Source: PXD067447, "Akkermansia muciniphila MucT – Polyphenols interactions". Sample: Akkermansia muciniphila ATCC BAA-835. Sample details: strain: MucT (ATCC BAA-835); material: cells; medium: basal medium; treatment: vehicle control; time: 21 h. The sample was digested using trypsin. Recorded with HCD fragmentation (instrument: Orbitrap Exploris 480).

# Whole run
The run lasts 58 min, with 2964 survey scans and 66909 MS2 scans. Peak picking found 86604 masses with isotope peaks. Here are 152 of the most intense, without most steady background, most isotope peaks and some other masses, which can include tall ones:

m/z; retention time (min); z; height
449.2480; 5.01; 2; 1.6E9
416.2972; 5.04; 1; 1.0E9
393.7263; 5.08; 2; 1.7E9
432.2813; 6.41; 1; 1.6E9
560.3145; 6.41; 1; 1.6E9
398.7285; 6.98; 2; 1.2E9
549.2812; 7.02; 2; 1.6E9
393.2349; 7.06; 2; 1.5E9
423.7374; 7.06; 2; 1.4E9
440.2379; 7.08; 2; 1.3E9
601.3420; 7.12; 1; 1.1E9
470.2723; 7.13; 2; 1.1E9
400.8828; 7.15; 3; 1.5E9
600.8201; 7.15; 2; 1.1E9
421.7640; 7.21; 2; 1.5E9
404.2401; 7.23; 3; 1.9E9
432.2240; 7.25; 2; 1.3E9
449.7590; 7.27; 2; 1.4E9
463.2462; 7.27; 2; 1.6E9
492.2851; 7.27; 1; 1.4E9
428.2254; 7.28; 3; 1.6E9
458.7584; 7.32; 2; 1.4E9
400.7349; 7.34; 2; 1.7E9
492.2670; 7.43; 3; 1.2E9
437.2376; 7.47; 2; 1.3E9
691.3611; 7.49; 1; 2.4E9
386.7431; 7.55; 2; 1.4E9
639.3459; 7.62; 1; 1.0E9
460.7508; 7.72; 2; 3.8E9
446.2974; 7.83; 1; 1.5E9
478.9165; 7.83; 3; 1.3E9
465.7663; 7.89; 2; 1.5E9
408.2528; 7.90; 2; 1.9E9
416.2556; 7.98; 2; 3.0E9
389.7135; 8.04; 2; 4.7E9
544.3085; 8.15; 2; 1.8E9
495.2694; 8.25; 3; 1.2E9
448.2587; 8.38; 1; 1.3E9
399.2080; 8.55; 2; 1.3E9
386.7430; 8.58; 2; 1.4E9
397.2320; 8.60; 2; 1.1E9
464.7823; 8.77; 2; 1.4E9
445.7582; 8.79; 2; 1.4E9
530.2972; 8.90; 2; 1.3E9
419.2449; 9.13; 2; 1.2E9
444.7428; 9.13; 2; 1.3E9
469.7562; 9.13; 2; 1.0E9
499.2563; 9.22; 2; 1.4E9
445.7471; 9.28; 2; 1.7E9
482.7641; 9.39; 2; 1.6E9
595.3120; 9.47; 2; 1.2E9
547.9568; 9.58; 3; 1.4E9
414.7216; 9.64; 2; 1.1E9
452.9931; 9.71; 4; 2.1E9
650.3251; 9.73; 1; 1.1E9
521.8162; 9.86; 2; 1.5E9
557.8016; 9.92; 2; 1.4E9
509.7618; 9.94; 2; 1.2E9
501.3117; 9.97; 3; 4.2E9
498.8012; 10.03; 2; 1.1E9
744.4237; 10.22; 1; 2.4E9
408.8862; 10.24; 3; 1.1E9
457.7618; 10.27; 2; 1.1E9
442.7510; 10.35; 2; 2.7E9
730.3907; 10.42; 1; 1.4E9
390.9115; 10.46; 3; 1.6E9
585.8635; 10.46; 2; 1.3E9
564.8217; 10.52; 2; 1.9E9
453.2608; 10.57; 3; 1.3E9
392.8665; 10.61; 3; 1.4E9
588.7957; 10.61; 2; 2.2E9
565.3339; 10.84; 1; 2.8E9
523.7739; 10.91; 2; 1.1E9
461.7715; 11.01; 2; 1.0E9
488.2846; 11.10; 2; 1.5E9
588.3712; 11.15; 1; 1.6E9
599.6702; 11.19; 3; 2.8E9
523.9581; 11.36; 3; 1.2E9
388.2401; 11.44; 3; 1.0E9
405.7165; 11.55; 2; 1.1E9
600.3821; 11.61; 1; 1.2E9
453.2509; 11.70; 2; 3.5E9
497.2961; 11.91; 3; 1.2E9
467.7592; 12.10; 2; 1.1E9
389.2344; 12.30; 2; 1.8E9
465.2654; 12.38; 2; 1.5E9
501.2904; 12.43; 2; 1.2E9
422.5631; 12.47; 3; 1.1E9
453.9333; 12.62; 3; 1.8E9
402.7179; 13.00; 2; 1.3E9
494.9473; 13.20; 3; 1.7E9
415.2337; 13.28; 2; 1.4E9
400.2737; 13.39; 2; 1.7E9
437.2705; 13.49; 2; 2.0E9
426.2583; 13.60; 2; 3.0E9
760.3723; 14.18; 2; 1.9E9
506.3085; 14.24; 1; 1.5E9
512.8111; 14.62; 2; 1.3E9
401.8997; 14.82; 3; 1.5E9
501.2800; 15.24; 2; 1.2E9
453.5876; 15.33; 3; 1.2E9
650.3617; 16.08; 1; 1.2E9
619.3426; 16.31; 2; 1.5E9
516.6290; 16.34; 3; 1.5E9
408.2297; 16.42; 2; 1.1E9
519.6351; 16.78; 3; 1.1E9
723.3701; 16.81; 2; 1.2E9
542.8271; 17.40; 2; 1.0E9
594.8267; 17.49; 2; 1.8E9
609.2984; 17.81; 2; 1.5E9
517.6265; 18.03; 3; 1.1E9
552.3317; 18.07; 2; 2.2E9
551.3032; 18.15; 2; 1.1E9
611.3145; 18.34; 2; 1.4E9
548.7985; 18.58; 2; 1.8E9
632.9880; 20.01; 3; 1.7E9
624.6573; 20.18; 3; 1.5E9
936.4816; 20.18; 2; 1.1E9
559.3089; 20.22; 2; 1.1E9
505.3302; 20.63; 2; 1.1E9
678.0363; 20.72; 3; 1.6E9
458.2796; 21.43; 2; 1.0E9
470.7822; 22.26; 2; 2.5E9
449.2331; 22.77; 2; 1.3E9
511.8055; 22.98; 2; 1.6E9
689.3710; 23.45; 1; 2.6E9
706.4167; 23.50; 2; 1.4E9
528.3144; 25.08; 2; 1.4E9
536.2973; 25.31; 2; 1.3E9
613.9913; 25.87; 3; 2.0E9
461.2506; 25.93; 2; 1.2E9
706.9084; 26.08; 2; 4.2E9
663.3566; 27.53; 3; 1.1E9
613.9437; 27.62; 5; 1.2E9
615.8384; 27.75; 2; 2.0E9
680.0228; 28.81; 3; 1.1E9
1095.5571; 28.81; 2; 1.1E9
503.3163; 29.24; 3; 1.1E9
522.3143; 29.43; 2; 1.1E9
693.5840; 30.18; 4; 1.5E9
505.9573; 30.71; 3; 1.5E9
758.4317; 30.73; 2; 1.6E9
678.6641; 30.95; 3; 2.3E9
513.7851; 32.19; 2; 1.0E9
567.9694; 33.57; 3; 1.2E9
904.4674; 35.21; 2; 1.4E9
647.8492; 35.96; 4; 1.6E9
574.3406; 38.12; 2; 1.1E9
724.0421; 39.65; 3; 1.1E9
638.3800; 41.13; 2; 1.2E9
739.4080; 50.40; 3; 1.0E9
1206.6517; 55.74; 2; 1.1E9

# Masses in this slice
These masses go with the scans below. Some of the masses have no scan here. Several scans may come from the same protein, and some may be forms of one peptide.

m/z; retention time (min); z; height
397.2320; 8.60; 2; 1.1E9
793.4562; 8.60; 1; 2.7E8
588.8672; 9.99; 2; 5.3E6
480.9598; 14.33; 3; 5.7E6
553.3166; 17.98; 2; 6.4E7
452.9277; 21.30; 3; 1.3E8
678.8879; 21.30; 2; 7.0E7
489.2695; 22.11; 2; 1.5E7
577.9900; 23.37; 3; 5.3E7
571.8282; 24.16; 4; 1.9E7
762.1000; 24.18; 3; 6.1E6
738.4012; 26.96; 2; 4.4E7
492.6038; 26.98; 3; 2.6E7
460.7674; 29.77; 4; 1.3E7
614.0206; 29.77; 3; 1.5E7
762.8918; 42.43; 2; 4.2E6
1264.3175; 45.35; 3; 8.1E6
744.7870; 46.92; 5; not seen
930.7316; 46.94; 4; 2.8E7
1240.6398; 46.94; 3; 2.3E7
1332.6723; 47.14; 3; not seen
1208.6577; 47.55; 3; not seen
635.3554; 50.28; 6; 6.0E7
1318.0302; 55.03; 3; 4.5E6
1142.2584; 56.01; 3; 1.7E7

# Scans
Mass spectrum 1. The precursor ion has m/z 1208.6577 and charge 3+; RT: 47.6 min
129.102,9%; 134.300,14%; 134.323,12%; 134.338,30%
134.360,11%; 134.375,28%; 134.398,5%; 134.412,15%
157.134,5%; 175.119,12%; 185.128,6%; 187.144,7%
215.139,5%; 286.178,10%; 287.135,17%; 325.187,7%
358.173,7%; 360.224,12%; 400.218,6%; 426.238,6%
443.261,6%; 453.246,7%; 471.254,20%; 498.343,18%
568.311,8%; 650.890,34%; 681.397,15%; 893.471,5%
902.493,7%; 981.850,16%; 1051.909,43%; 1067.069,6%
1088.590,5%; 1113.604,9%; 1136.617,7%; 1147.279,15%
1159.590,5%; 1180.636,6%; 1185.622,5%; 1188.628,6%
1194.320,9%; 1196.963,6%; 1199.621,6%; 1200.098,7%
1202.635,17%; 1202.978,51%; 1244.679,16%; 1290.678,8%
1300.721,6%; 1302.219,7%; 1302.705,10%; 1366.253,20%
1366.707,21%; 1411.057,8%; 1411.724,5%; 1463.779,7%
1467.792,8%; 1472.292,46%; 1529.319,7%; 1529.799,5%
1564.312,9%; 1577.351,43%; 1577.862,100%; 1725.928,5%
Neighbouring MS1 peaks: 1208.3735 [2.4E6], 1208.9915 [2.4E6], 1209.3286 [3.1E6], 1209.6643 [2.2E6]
Match: ALTGQPLPDKDLNKSLETVMGDFAIVSREPIIR
Conf.: probable, 90%
Ion assignments: 157.134 a_2; 175.119 y_1; 185.128 b_2; 187.144 int. LT-CO; 215.139 int. LT; 286.178 b_3; 287.135 int. TGQ; 325.187 b_4-H2O; 400.218 int. LTGQ; 443.261 a_5; 453.246 b_5-H2O; 471.254 b_5; 498.343 y_4; 568.311 b_6; 650.890 y_11²⁺; 681.397 b_7; 893.471 b_9; 902.493 y_16²⁺; 1067.069 y_19²⁺; 1113.604 y_30³⁺; 1136.617 b_11; 1147.279 y_31³⁺; 1202.635 parent-H2O³⁺; 1202.978 parent-NH3³⁺; 1244.679 y_22²⁺; 1302.219 y_23²⁺; 1366.253 y_24²⁺; 1463.779 y_26-NH3²⁺; 1472.292 y_26²⁺; 1577.351 y_28²⁺; 1577.862 y_28²⁺ isotope

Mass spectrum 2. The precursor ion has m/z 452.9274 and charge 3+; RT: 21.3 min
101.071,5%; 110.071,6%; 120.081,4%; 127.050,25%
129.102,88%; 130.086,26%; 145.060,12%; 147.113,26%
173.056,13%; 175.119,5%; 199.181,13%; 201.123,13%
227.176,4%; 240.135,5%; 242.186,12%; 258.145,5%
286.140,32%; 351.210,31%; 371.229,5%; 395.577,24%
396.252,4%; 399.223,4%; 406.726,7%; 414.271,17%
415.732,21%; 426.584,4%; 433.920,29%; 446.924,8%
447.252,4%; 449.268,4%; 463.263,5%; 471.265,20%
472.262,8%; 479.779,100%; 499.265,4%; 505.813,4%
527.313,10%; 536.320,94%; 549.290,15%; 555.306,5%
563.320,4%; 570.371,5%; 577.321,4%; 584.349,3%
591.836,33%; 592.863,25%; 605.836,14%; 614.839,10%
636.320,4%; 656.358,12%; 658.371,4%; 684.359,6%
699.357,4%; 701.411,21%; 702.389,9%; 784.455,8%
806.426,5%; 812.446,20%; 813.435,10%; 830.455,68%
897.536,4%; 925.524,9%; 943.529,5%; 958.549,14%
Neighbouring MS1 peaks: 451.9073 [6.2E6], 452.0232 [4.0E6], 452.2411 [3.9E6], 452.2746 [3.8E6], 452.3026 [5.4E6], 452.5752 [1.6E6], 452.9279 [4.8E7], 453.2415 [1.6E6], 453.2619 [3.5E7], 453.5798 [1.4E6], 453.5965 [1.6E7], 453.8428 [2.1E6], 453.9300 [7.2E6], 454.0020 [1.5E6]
Match: GDILKEMRPGLK
Conf.: secure, 99%
Ion assignments: 129.102 y_1-H2O; 130.086 y_1-NH3; 145.060 a_2; 147.113 y_1; 173.056 b_2; 199.181 int. IL-CO; 227.176 int. IL; 242.186 y_2-H2O; 258.145 a_3; 286.140 b_3; 351.210 y_6²⁺; 371.229 a_4; 395.577 y_10³⁺; 399.223 b_4; 406.726 y_7-H2O²⁺; 414.271 y_4; 415.732 y_7²⁺; 433.920 y_11³⁺; 446.924 parent-H2O³⁺; 447.252 parent-NH3³⁺; 471.265 y_8-NH3²⁺; 479.779 y_8²⁺; 527.313 b_5; 536.320 y_9²⁺; 549.290 b_10²⁺; 570.371 y_5; 584.349 y_10-NH3²⁺; 592.863 y_10²⁺; 605.836 b_11²⁺; 656.358 b_6; 701.411 y_6; 812.446 y_7-H2O; 813.435 y_7-NH3; 830.455 y_7; 958.549 y_8

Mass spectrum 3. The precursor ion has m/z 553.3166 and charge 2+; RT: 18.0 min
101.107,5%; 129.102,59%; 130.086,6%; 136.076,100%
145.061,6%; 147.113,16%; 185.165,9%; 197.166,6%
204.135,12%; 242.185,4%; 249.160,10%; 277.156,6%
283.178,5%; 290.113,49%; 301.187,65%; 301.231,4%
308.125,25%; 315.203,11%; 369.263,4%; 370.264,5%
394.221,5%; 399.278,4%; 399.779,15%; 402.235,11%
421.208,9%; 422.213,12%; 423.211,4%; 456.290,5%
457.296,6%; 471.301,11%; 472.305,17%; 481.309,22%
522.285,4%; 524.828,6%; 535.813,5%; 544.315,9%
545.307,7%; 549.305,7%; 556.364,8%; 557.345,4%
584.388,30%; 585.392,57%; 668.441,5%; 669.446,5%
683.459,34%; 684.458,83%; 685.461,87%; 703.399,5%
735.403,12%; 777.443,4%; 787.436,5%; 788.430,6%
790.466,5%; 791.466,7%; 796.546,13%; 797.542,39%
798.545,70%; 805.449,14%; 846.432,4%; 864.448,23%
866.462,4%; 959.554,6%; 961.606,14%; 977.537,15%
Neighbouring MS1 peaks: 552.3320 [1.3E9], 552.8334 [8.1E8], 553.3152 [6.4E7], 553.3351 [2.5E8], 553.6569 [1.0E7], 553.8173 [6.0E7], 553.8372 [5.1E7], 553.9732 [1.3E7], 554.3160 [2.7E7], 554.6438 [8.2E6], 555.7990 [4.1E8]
Match: KLESVFTPGK
Conf.: secure, 99%
Ion assignments: 101.107 a_1; 129.102 y_1-H2O; 130.086 y_1-NH3; 147.113 y_1; 204.135 y_2; 242.185 b_2; 283.178 y_3-H2O; 301.187 y_3; 394.221 b_7-H2O²⁺; 402.235 y_4; 544.315 parent-H2O²⁺; 549.305 y_5; 735.403 y_7; 787.436 b_7-H2O; 788.430 b_7-NH3; 805.449 b_7; 846.432 y_8-H2O; 864.448 y_8; 977.537 y_9
Likely co-fragmented peptide: GSYLVIRPAK (2+, m/z 552.33): 145.061 b_2; 308.125 b_3; 315.203 y_3; 421.208 b_4; 471.301 y_4; 584.388 y_5; 683.459 y_6; 796.546 y_7

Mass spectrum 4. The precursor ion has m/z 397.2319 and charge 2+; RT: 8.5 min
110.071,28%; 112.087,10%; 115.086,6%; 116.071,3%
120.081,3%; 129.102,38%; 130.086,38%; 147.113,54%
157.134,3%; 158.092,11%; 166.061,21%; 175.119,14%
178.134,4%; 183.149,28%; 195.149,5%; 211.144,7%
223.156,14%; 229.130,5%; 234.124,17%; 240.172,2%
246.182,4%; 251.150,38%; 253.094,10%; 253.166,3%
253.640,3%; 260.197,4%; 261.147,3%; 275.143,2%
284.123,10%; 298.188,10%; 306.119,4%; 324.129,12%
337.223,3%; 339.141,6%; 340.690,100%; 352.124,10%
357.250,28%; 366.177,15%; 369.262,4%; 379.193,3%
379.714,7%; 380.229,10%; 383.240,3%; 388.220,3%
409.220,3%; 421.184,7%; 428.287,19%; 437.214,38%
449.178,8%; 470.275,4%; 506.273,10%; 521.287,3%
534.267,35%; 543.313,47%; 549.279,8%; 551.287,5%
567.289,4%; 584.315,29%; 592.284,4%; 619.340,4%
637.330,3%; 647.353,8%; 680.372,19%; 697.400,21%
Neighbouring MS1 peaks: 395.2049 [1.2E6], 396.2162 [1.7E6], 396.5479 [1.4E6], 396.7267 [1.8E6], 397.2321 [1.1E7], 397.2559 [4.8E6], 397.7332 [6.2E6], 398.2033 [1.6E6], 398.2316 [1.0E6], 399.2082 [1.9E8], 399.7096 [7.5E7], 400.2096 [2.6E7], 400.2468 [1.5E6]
Match: LHDAPIK
Conf.: secure, 99%
Ion assignments: 110.071 Imm-H; 129.102 y_1-H2O; 130.086 y_1-NH3; 147.113 y_1; 183.149 int. PI-CO; 211.144 int. PI; 223.156 a_2; 251.150 b_2; 253.094 int. HD; 260.197 y_2; 284.123 int. DAP; 324.129 int. HDA; 340.690 y_6²⁺; 357.250 y_3; 366.177 b_3; 409.220 a_4; 421.184 int. HDAP; 428.287 y_4; 437.214 b_4; 506.273 a_5; 534.267 b_5; 543.313 y_5; 647.353 b_6; 680.372 y_6

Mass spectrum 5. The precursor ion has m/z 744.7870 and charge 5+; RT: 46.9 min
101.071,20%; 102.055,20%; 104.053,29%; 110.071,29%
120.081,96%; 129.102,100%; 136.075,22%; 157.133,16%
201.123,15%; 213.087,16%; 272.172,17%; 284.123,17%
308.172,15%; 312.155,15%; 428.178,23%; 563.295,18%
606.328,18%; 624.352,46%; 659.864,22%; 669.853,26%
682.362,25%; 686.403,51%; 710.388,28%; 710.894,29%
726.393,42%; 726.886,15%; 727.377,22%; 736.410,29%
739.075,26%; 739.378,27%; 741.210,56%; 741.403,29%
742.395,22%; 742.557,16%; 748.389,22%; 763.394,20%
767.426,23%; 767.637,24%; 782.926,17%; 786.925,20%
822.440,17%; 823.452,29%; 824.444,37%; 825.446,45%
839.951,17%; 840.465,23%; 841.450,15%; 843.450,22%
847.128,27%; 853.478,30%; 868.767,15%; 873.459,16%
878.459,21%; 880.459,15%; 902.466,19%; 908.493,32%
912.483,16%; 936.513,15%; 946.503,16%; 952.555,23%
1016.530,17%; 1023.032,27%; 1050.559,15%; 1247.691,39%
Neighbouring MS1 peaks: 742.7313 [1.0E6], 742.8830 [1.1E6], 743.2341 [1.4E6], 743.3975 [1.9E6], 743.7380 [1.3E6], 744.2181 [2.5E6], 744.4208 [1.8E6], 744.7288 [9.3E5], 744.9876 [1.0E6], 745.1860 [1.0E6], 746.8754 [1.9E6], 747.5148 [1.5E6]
Match: GAKPIASLDVFCFGAPDTNPADITAPDVIHPLGIMR
Conf.: probable, 90%
Ion assignments: 101.071 a_2; 104.053 Imm-M; 110.071 Imm-H; 120.081 b_3-H2O²⁺; 284.123 int. APD; 312.155 int. PDV; 428.178 int. PDTN; 624.352 y_11²⁺; 659.864 y_12²⁺; 686.403 y_6; 710.388 y_13²⁺; 710.894 y_13²⁺ isotope; 739.378 b_15²⁺; 748.389 y_21³⁺; 823.452 y_7; 824.444 y_15²⁺; 853.478 b_9; 908.493 y_17²⁺; 952.555 b_10; 1247.691 y_11

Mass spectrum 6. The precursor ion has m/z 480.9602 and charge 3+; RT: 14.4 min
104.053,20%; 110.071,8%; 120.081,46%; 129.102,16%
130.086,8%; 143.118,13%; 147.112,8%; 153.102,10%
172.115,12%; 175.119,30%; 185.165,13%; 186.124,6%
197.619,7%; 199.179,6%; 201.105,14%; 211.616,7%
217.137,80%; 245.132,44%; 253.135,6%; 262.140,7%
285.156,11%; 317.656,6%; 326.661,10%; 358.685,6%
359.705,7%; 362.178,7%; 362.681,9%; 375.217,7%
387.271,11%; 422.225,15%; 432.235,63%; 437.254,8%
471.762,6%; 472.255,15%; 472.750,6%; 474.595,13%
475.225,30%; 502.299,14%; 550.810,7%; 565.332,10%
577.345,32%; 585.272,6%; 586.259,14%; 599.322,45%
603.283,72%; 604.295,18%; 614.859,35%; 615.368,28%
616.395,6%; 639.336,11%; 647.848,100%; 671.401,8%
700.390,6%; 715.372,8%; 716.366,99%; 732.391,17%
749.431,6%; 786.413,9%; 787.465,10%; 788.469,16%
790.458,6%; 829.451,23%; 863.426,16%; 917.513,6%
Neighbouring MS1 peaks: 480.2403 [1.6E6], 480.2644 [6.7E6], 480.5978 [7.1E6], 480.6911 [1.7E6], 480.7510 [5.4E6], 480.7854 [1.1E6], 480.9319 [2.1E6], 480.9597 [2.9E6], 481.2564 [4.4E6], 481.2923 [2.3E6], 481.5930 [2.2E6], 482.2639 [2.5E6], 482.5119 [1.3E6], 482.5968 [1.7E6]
Match: VIVIGGRTGRDGLK
Conf.: favoured, 70%
Ion assignments: 129.102 y_1-H2O; 130.086 y_1-NH3; 147.112 y_1; 185.165 a_2; 471.762 y_9-NH3²⁺; 565.332 y_11²⁺; 614.859 y_12²⁺; 671.401 y_13²⁺
Likely co-fragmented peptide: MLIQNADR (2+, m/z 480.75): 175.119 y_1; 245.132 b_2; 475.225 y_4; 603.283 y_5; 716.366 y_6; 829.451 y_7

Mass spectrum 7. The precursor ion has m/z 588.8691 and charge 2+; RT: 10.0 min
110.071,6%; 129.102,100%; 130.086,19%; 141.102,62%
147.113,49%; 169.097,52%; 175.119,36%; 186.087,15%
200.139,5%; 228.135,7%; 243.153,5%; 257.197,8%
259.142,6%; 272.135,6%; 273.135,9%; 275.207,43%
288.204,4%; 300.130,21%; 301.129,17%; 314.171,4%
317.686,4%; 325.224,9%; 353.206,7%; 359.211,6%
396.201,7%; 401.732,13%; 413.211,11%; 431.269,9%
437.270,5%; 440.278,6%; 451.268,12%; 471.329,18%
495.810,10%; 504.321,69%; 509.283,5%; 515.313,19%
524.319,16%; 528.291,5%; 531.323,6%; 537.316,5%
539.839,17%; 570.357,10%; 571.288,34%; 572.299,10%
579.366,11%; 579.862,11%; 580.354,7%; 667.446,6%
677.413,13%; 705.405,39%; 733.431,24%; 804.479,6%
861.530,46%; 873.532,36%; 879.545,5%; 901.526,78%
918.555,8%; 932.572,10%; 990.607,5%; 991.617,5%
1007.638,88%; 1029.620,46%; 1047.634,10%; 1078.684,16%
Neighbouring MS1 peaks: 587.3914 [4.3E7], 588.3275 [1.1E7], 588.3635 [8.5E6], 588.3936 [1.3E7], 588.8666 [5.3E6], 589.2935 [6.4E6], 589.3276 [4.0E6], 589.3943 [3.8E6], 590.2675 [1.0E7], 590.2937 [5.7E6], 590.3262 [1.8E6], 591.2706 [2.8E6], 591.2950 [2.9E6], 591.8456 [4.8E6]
Match: unknown

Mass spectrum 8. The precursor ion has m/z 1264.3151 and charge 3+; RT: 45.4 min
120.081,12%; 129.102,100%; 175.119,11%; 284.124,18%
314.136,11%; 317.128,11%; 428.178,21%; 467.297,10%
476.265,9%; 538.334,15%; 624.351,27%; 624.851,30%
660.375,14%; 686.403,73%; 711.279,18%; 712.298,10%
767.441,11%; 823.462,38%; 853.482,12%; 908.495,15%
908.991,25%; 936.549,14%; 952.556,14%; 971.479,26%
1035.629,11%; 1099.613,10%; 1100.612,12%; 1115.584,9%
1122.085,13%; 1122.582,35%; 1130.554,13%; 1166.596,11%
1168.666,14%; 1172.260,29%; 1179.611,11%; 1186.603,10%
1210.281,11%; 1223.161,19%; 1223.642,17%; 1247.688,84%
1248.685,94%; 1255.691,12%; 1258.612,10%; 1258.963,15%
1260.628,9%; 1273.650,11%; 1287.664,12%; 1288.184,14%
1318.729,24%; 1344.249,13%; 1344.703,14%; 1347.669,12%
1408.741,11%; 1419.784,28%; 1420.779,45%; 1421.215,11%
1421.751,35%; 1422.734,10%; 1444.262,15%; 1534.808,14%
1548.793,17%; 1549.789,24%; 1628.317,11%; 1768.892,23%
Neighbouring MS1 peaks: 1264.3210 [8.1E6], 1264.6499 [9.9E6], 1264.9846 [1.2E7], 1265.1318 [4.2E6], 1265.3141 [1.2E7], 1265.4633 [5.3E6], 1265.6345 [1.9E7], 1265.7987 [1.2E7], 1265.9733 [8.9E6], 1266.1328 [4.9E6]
Match: GAKPIASLDVFC[+71.0371]FGAPDTNPADITAPDVIHPLGIMR
Conf.: uncertain, 40%
Ion assignments: 120.081 b_3-H2O²⁺; 175.119 y_1; 284.124 int. APD; 314.136 int. PDT; 428.178 int. PDTN; 467.297 b_5; 476.265 y_4; 538.334 b_6; 624.351 y_11²⁺; 624.851 y_11²⁺ isotope; 686.403 y_6; 823.462 y_7; 853.482 b_9; 908.495 y_17²⁺; 908.991 y_17²⁺ isotope; 936.549 y_8; 952.556 b_10; 1035.629 y_9; 1099.613 b_11; 1100.612 b_11 isotope; 1122.085 y_21²⁺; 1122.582 y_21²⁺ isotope; 1186.603 b_23²⁺; 1247.688 y_11; 1248.685 y_11 isotope; 1273.650 b_12; 1318.729 y_12; 1419.784 y_13; 1420.779 y_13 isotope; 1548.793 b_15; 1549.789 b_15 isotope

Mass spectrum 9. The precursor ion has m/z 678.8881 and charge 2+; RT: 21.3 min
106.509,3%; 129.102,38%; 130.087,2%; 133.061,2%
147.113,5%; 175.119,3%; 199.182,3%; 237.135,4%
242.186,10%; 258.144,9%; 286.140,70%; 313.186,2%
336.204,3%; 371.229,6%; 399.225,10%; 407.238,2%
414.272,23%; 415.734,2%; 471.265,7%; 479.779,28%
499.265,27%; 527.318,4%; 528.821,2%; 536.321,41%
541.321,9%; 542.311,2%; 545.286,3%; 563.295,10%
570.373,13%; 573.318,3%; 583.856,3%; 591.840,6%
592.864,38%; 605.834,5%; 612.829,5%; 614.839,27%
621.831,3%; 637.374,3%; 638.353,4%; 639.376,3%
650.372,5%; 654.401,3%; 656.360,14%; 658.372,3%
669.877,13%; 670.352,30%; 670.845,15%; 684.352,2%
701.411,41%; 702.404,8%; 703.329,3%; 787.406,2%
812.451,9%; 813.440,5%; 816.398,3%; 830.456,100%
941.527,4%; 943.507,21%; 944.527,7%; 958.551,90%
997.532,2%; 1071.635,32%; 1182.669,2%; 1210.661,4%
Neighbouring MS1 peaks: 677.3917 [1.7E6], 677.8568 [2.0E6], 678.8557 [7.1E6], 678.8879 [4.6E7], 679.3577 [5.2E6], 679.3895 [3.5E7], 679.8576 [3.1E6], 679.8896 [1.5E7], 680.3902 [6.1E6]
The same neutral mass as scan 2, in a different charge state and at about the same time. The peaks in common include scan 2's y_5, y_6, y_7, y_7²⁺, y_8, y_8²⁺, y_9²⁺ and y_10²⁺.
Match: GDILKEMRPGLK
Conf.: secure, 99%
Ion assignments: 129.102 y_1-H2O; 130.087 y_1-NH3; 147.113 y_1; 242.186 y_2-H2O; 258.144 a_3; 286.140 b_3; 371.229 a_4; 399.225 b_4; 414.272 y_4; 415.734 y_7²⁺; 471.265 y_8-NH3²⁺; 479.779 y_8²⁺; 527.318 b_5; 536.321 y_9²⁺; 545.286 int. KEMR; 570.373 y_5; 583.856 y_10-H2O²⁺; 592.864 y_10²⁺; 605.834 b_11²⁺; 638.353 b_6-H2O; 650.372 y_11²⁺; 656.360 b_6; 669.877 parent-H2O²⁺; 701.411 y_6; 787.406 b_7; 812.451 y_7-H2O; 830.456 y_7; 941.527 y_8-NH3; 943.507 b_8; 958.551 y_8; 1071.635 y_9; 1182.669 a_11; 1210.661 b_11

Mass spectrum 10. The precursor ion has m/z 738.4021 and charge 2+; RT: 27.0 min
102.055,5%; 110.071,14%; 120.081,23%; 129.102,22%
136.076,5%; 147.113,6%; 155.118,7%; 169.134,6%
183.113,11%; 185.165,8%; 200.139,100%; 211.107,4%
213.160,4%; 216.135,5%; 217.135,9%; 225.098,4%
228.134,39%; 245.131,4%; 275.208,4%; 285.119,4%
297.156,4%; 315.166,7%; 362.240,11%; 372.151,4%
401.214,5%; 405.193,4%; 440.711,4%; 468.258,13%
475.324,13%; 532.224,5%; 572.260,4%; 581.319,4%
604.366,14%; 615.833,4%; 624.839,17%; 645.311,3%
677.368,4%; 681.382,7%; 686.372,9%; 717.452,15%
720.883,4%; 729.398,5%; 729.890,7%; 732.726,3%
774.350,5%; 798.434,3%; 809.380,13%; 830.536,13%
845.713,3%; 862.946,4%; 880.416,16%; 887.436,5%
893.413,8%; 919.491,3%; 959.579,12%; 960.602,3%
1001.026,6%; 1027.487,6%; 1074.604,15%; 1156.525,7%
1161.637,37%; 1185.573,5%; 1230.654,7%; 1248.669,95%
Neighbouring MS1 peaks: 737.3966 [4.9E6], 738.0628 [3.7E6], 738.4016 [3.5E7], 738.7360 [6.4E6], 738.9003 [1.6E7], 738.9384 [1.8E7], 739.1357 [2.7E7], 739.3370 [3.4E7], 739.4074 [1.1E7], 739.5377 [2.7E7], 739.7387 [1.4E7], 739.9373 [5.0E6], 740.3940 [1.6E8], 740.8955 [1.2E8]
Match: NLSSDELLELSKK
Conf.: secure, 99%
Ion assignments: 102.055 Imm-E; 129.102 y_1-H2O; 147.113 y_1; 200.139 a_2; 211.107 b_2-NH3; 216.135 int. SK; 228.134 b_2; 275.208 y_2; 297.156 b_3-H2O; 315.166 b_3; 362.240 y_3; 475.324 y_4; 581.319 y_10²⁺; 604.366 y_5; 615.833 y_11-H2O²⁺; 624.839 y_11²⁺; 681.382 y_12²⁺; 717.452 y_6; 729.398 parent-H2O²⁺; 729.890 parent-NH3²⁺; 830.536 y_7; 959.579 y_8; 1074.604 y_9; 1161.637 y_10; 1230.654 y_11-H2O; 1248.669 y_11
Likely co-fragmented peptide: RPVDPEDAFEPFGWEKNNDSHSAATPSHSISHE (5+, m/z 738.94): 285.119 y_2; 372.151 y_3; 468.258 b_4; 809.380 b_7; 880.416 b_8; 893.413 y_8; 1027.487 b_9; 1156.525 b_10

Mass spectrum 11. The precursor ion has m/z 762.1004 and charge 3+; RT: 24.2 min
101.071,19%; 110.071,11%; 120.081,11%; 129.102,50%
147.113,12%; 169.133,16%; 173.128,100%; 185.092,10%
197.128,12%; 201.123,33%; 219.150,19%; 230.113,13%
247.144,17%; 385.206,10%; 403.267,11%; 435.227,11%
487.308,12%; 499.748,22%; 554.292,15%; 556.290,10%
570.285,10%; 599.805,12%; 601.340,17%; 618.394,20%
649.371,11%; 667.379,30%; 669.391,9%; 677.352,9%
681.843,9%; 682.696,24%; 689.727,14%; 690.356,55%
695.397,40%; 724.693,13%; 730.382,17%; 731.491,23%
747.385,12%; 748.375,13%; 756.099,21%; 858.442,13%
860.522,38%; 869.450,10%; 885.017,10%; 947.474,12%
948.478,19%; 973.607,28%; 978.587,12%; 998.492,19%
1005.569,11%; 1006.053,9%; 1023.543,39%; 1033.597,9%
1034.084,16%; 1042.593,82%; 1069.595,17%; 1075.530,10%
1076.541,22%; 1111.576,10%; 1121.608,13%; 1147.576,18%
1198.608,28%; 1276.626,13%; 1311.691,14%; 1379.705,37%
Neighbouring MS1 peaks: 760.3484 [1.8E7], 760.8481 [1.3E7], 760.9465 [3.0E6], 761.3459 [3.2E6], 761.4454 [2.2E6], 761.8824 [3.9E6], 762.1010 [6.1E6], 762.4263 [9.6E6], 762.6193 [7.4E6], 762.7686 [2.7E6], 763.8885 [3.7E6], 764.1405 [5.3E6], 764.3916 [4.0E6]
Match: TVPVRNLSSDELLELSKKQK
Conf.: secure, 99%
Ion assignments: 101.071 Imm-Q; 129.102 y_1-H2O; 147.113 y_1; 169.133 int. VP-CO; 173.128 a_2; 197.128 int. VP; 201.123 b_2; 403.267 y_3; 487.308 y_8²⁺; 599.805 b_11²⁺; 618.394 y_5; 695.397 y_18³⁺; 756.099 parent-H2O³⁺; 860.522 y_7; 973.607 y_8; 1005.569 b_18²⁺; 1034.084 y_18-NH3²⁺; 1042.593 y_18²⁺; 1069.595 b_19²⁺; 1198.608 b_11; 1311.691 b_12
Likely co-fragmented peptide: QTSIGTPVTIQKTPLPVPEAQKIPPAQQQESGGRKP (5+, m/z 762.22): 230.113 b_2; 601.340 y_6; 730.382 y_7; 858.442 y_8; 1379.705 y_13

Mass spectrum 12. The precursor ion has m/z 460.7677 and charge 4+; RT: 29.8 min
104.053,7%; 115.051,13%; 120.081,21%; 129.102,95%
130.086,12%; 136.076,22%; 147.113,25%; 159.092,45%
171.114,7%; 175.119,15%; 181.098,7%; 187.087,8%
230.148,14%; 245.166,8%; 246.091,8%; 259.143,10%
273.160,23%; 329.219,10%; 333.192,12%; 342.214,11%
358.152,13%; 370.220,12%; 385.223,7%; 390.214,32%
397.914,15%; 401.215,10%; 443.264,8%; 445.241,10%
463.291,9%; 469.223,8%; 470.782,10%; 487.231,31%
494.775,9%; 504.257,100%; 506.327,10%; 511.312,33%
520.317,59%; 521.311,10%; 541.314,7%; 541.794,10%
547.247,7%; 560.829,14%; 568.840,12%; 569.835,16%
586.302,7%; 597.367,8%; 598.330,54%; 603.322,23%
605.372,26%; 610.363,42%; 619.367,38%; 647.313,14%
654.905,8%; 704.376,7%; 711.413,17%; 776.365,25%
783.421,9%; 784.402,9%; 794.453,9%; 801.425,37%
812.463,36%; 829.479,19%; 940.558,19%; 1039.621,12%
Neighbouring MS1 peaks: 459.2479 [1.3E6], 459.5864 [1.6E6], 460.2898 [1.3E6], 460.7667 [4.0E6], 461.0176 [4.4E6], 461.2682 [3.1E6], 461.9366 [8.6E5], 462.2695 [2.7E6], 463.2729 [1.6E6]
Match: GGVRLDLTKVPTVNGWK
Conf.: secure, 99%
Ion assignments: 115.051 b_2; 129.102 y_1-H2O; 130.086 y_1-NH3; 147.113 y_1; 159.092 Imm-W; 230.148 int. TK; 329.219 int. TKV; 333.192 y_2; 358.152 int. NGW; 370.220 b_4; 385.223 int. RLD; 390.214 y_3; 401.215 y_7²⁺; 470.782 b_9²⁺; 487.231 y_4-NH3; 504.257 y_4; 511.312 b_10-H2O²⁺; 520.317 b_10²⁺; 568.840 b_11²⁺; 586.302 y_5-NH3; 598.330 b_6; 603.322 y_5; 610.363 b_12-H2O²⁺; 619.367 b_12²⁺; 704.376 y_6; 711.413 b_7; 783.421 y_7-H2O; 784.402 y_7-NH3; 794.453 b_8-H2O; 801.425 y_7; 812.463 b_8; 940.558 b_9; 1039.621 b_10

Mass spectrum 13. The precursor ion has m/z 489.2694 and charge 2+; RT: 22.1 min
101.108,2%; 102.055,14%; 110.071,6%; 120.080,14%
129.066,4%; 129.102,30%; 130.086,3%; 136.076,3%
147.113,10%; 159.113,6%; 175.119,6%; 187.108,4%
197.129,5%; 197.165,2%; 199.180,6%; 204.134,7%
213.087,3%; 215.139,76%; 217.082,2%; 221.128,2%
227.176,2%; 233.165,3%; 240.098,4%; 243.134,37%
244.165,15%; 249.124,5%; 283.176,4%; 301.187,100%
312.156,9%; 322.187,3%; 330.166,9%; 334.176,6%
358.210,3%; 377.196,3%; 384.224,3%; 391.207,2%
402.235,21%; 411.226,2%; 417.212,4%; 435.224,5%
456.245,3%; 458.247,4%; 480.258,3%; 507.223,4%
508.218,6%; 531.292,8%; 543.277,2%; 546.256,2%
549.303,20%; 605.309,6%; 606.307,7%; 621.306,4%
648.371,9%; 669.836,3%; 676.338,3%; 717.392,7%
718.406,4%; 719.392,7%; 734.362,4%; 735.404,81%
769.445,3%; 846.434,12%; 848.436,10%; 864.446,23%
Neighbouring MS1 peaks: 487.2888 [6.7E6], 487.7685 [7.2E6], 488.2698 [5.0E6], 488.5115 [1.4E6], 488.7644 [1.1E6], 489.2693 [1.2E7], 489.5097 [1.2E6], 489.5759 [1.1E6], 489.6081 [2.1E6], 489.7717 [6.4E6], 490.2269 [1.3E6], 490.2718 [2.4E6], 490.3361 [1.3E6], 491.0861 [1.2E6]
Relative to scan 3, the neutral mass is about 128.09 Da lighter. Shared peaks include scan 3's y_1, y_2, y_3, y_4, y_5, y_7 and y_8.
Match: LESVFTPGK
Conf.: secure, 99%
Ion assignments: 101.108 Imm-K; 102.055 Imm-E; 120.080 Imm-F; 129.102 y_1-H2O; 130.086 y_1-NH3; 147.113 y_1; 187.108 y_2-NH3; 204.134 y_2; 215.139 a_2; 217.082 int. ES; 221.128 int. FT-CO; 243.134 b_2; 249.124 int. FT; 283.176 y_3-H2O; 301.187 y_3; 312.156 b_3-H2O; 330.166 b_3; 334.176 int. SVF; 384.224 y_4-H2O; 402.235 y_4; 411.226 b_4-H2O; 435.224 int. SVFT; 531.292 y_5-H2O; 549.303 y_5; 648.371 y_6; 717.392 y_7-H2O; 735.404 y_7; 846.434 y_8-H2O; 864.446 y_8

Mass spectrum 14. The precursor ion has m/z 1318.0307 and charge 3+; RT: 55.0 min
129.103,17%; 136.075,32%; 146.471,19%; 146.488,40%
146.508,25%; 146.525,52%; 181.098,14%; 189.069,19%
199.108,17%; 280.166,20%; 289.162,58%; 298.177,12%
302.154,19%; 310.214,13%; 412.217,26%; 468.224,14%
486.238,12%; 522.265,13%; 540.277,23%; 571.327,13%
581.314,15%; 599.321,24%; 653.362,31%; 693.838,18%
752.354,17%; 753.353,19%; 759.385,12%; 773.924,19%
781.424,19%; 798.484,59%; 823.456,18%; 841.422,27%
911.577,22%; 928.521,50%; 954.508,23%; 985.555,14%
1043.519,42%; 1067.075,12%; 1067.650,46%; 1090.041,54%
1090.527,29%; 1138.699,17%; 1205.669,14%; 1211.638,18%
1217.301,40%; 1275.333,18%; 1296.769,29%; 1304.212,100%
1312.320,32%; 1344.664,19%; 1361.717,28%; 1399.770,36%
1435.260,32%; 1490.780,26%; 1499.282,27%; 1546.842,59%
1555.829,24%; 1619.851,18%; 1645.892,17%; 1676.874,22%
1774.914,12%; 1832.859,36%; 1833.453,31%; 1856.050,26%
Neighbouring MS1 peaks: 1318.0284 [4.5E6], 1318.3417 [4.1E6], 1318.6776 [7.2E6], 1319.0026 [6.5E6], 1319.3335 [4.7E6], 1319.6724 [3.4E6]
Match: MGIPTVNGAIQFDPTYIYNPLVFCGTAGVIPRGDILK picked at isotope +1
Conf.: secure, 99%
Ion assignments: 129.103 y_1-H2O; 136.075 Imm-Y; 181.098 int. PT-H2O; 189.069 b_2; 199.108 int. PT; 280.166 int. PTV-H2O; 298.177 int. PTV; 302.154 b_3; 310.214 int. PLV; 412.217 int. PTVN; 540.277 int. PTVNGA; 571.327 a_6; 581.314 b_6-H2O; 599.321 b_6; 753.353 b_8-NH3; 773.924 y_15²⁺; 798.484 y_7; 823.456 y_16²⁺; 841.422 b_9; 911.577 y_8; 928.521 y_18²⁺; 954.508 b_10; 985.555 y_19²⁺; 1067.075 y_20²⁺; 1067.650 y_10; 1138.699 y_11; 1211.638 b_12-H2O; 1217.301 y_34³⁺; 1296.769 y_13; 1304.212 y_24²⁺; 1344.664 b_13; 1361.717 y_25²⁺; 1399.770 y_14; 1435.260 y_26²⁺; 1490.780 y_27-NH3²⁺; 1499.282 y_27²⁺; 1546.842 y_15; 1555.829 y_28²⁺; 1619.851 y_30²⁺; 1645.892 y_16; 1676.874 y_31²⁺; 1856.050 y_18

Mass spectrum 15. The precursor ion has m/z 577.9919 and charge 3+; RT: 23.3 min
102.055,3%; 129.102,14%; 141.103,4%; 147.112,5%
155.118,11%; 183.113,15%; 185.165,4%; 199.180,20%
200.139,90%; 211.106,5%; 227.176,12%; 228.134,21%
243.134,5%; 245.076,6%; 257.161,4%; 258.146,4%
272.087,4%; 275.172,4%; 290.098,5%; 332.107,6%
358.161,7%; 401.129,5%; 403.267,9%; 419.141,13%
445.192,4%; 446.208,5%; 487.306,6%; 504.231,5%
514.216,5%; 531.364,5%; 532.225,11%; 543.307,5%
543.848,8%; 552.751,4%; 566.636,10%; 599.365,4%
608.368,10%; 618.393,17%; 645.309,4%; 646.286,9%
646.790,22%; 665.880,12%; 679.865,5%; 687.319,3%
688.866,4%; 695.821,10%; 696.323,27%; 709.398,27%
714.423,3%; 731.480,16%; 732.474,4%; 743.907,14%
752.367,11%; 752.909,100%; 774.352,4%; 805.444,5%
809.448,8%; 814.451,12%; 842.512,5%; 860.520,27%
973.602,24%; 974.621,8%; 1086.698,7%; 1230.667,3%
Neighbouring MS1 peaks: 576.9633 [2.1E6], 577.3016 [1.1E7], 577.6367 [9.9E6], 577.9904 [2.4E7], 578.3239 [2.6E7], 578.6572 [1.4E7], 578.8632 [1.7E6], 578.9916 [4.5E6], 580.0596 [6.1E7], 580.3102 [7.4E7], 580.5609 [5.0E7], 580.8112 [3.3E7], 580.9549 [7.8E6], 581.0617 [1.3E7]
Relative to scan 10, this peptide measures about 256.16 Da heavier. Shared peaks include that scan's b_2 and y_1. Shifted by that mass: that scan's y_2 to 531.364 (y_4 here), y_3 to 618.393 (y_5 here), y_4 to 731.480 (y_6 here), y_5 to 860.520 (y_7 here), y_6 to 973.602 (y_8 here).
Match: NLSSDELLELSKKQK
Conf.: probable, 90%
Ion assignments: 102.055 Imm-E; 129.102 y_1-H2O; 147.112 y_1; 199.180 int. LL-CO; 200.139 a_2; 211.106 b_2-NH3; 227.176 int. LL; 228.134 b_2; 243.134 int. EL; 245.076 int. DE; 257.161 y_2-H2O; 258.146 y_2-NH3; 272.087 int. SSD-H2O; 275.172 y_2; 290.098 int. SSD; 332.107 int. SDE; 358.161 int. DEL; 403.267 y_3; 419.141 int. SSDE; 445.192 int. SDEL; 487.306 y_8²⁺; 531.364 y_4; 543.848 y_9²⁺; 599.365 y_10-H2O²⁺; 608.368 y_10²⁺; 618.393 y_5; 665.880 y_11²⁺; 709.398 y_12²⁺; 731.480 y_6; 743.907 y_13-H2O²⁺; 752.909 y_13²⁺; 809.448 y_14²⁺; 842.512 y_7-H2O; 860.520 y_7; 973.602 y_8; 1086.698 y_9

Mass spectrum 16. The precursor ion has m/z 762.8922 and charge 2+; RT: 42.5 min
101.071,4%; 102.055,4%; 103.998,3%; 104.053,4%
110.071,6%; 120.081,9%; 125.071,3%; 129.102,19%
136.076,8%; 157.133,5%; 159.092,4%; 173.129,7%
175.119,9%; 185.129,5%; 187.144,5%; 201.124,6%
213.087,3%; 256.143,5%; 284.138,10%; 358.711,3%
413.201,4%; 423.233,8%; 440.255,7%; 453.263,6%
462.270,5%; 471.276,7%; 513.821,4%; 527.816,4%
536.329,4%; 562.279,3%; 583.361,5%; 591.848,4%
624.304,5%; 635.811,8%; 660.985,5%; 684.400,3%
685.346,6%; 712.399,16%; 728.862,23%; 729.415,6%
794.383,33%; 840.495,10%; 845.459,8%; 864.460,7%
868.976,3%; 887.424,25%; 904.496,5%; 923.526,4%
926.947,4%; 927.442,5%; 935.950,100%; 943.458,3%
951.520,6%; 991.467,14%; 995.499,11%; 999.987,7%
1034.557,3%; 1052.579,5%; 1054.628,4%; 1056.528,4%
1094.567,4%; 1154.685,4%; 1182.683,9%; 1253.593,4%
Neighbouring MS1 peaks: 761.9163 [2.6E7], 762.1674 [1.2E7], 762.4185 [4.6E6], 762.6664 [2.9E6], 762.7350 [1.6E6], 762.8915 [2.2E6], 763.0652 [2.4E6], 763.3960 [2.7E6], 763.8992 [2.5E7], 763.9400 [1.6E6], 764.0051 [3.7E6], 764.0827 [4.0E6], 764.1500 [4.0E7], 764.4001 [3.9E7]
Match: SLETVMGDFAIVSR
Conf.: probable, 90%
Ion assignments: 102.055 Imm-E; 104.053 Imm-M; 120.081 Imm-F; 173.129 a_2; 175.119 y_1; 201.124 b_2; 413.201 b_4-H2O; 864.460 y_8; 995.499 y_9; 1094.567 y_10

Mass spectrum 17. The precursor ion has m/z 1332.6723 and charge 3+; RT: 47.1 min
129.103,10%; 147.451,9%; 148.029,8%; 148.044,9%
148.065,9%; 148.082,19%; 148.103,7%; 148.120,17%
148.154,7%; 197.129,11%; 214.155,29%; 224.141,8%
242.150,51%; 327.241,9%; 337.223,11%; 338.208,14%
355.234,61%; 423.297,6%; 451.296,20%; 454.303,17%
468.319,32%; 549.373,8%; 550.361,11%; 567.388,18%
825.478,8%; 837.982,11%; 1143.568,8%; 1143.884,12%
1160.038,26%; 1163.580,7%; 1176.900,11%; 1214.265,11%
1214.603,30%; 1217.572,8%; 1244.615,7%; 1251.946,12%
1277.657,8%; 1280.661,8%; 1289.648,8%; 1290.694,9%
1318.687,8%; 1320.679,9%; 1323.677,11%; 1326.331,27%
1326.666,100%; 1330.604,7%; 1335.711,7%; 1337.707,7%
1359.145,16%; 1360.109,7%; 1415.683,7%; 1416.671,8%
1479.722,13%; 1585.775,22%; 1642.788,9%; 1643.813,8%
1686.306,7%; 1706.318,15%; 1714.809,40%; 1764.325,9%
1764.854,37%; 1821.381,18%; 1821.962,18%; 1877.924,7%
Match: QLILVGSNPDKIGLLDN[-17.0265]FCM[+15.9949]GNPEDPAELGRLVECVK
Conf.: outside chance, 15%
Not ruled out: QLILVGSNPDKIGLLDNFCM[+15.9949]GN[-17.0265]PEDPAELGRLVECVK (outside chance, 15%)
Ion assignments for the first candidate: 129.103 y_1-H2O; 214.155 a_2; 224.141 b_2-H2O; 242.150 b_2; 327.241 a_3; 337.223 b_3-H2O; 338.208 b_3-NH3; 355.234 b_3; 451.296 b_4-NH3; 468.319 b_4; 549.373 b_5-H2O; 550.361 b_5-NH3; 567.388 b_5; 825.478 b_8; 1326.666 parent-H2O³⁺; 1706.318 y_32-H2O²⁺; 1764.854 y_33²⁺; 1821.381 y_34²⁺; 1877.924 y_35²⁺

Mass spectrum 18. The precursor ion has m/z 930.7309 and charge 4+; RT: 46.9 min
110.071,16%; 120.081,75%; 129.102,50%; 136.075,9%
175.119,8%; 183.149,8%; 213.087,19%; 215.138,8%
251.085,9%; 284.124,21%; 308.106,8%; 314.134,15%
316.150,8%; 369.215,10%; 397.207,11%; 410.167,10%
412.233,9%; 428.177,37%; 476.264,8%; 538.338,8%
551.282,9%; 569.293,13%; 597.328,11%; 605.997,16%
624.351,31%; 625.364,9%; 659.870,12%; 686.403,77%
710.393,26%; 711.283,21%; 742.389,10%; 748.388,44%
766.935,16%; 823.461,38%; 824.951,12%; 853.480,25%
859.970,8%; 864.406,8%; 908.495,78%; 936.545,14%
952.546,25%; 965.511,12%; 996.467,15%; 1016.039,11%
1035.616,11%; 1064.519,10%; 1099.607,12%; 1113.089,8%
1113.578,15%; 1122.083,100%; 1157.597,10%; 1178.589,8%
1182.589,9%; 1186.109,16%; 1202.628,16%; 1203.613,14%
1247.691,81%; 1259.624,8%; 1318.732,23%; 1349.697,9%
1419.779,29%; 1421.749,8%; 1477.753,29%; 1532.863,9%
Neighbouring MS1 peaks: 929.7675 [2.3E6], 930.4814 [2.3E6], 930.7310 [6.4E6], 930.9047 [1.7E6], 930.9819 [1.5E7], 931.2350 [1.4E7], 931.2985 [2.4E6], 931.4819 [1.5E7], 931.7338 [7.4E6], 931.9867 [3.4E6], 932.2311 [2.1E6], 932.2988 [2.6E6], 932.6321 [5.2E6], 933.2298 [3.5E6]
The same neutral mass as scan 5, in a different charge state and at about the same time. Shared peaks include scan 5's y_6, y_7, y_11, y_11²⁺, y_12²⁺, y_13²⁺, y_17²⁺ and y_21³⁺.
Match: GAKPIASLDVFCFGAPDTNPADITAPDVIHPLGIMR
Conf.: secure, 99%
Ion assignments: 110.071 Imm-H; 120.081 b_3-H2O²⁺; 175.119 y_1; 213.087 int. PD; 215.138 int. IT; 251.085 int. FC; 284.124 int. APD; 308.106 int. CFG; 314.134 int. PDT; 316.150 int. SLD; 369.215 int. PIAS; 397.207 int. PADI; 412.233 y_7²⁺; 428.177 int. PDTN; 476.264 y_4; 538.338 b_6; 569.293 int. PADITA; 597.328 int. PIASLD; 605.997 y_17³⁺; 624.351 y_11²⁺; 625.364 b_7; 659.870 y_12²⁺; 686.403 y_6; 710.393 y_13²⁺; 748.388 y_21³⁺; 766.935 y_14²⁺; 823.461 y_7; 853.480 b_9; 859.970 y_16²⁺; 908.495 y_17²⁺; 936.545 y_8; 952.546 b_10; 965.511 y_18²⁺; 1016.039 y_19²⁺; 1035.616 y_9; 1099.607 b_11; 1122.083 y_21²⁺; 1157.597 y_22²⁺; 1182.589 b_35³⁺; 1186.109 y_23²⁺; 1202.628 b_12; 1247.691 y_11; 1318.732 y_12; 1349.697 b_13; 1419.779 y_13; 1477.753 b_15; 1532.863 y_14

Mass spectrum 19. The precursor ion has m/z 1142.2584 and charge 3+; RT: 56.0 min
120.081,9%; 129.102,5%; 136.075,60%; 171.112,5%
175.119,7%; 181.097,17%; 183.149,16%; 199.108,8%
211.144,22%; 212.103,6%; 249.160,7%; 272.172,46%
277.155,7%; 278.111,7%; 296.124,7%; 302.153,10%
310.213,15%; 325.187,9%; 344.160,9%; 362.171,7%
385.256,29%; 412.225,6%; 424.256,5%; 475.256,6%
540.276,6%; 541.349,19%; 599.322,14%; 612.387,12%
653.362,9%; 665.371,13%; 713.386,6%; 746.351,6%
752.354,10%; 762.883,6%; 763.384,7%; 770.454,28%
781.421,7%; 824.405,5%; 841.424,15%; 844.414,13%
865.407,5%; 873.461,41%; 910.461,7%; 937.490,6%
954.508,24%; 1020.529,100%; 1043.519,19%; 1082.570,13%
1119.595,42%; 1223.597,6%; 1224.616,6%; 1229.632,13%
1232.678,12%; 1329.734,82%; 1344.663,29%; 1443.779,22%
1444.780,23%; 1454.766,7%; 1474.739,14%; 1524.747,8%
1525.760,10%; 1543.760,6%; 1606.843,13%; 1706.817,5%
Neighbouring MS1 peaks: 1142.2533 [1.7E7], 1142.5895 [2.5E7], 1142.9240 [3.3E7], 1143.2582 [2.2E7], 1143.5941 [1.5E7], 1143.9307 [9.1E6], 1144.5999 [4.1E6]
Match: MGIPTVNGAIQFDPTYIYNPLVFCGTAGVIPR
Conf.: secure, 99%
Ion assignments: 120.081 Imm-F; 136.075 Imm-Y; 171.112 int. GI; 175.119 y_1; 181.097 int. PT-H2O; 183.149 int. IP-CO; 199.108 int. PT; 211.144 int. IP; 212.103 int. NP; 249.160 int. YI-CO; 272.172 y_2; 277.155 int. YI; 302.153 b_3; 310.213 int. PLV; 325.187 int. NPL; 344.160 int. PTY-H2O; 362.171 int. PTY; 385.256 y_3; 424.256 int. NPLV; 475.256 int. PTYI; 540.276 int. PTVNGA; 541.349 y_5; 599.322 b_6; 612.387 y_6; 665.371 y_13²⁺; 713.386 y_14-H2O²⁺; 770.454 y_8; 824.405 b_9-NH3; 841.424 b_9; 873.461 y_9; 937.490 b_10-NH3; 954.508 b_10; 1020.529 y_10; 1082.570 b_11; 1119.595 y_11; 1229.632 b_12; 1232.678 y_12; 1329.734 y_13; 1344.663 b_13; 1443.779 y_14; 1444.780 y_14 isotope; 1524.747 b_15-H2O; 1525.760 b_15-H2O isotope; 1606.843 y_15

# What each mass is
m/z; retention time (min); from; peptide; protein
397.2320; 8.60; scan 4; LHDAPIK; purL
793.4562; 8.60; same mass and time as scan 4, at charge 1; LHDAPIK; purL
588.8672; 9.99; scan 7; unknown; -
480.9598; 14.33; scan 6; VIVIGGRTGRDGLK (uncertain); purL, if the peptide is right
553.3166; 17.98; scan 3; KLESVFTPGK; purL
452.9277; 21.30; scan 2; GDILKEMRPGLK; purL
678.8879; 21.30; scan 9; GDILKEMRPGLK; purL
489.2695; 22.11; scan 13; LESVFTPGK; purL
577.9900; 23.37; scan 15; NLSSDELLELSKKQK; purL
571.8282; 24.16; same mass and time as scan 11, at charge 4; TVPVRNLSSDELLELSKKQK; purL
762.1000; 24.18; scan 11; TVPVRNLSSDELLELSKKQK; purL
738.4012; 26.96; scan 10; NLSSDELLELSKK; purL
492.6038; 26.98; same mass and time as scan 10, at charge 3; NLSSDELLELSKK; purL
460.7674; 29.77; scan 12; GGVRLDLTKVPTVNGWK; purL
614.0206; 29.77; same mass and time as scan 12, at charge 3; GGVRLDLTKVPTVNGWK; purL
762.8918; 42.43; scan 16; SLETVMGDFAIVSR; purL
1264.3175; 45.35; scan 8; GAKPIASLDVFC[+71.0371]FGAPDTNPADITAPDVIHPLGIMR (only a guess); purL, if the peptide is right
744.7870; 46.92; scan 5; GAKPIASLDVFCFGAPDTNPADITAPDVIHPLGIMR; purL
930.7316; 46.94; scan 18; GAKPIASLDVFCFGAPDTNPADITAPDVIHPLGIMR; purL
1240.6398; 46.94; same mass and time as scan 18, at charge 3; GAKPIASLDVFCFGAPDTNPADITAPDVIHPLGIMR; purL
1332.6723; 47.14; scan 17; QLILVGSNPDKIGLLDN[-17.0265]FCM[+15.9949]GNPEDPAELGRLVECVK (only a guess); purL, if the peptide is right
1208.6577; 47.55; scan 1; ALTGQPLPDKDLNKSLETVMGDFAIVSREPIIR; purL
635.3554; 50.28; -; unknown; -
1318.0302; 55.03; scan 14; MGIPTVNGAIQFDPTYIYNPLVFCGTAGVIPRGDILK picked at isotope +1; purL
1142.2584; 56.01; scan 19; MGIPTVNGAIQFDPTYIYNPLVFCGTAGVIPR; purL

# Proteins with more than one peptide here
- Scans 1, 2, 3, 4, 5, 9, 10, 11, 12, 13, 14, 15, 16, 18 and 19: 13 peptides of Phosphoribosylformylglycinamidine synthase subunit PurL (purL, B2UP02). These scans cover residues 8-27, 164-199, 212-255, 418-467 and 707-723 of its 800 residues. Scans 6, 8 and 17 may belong here too.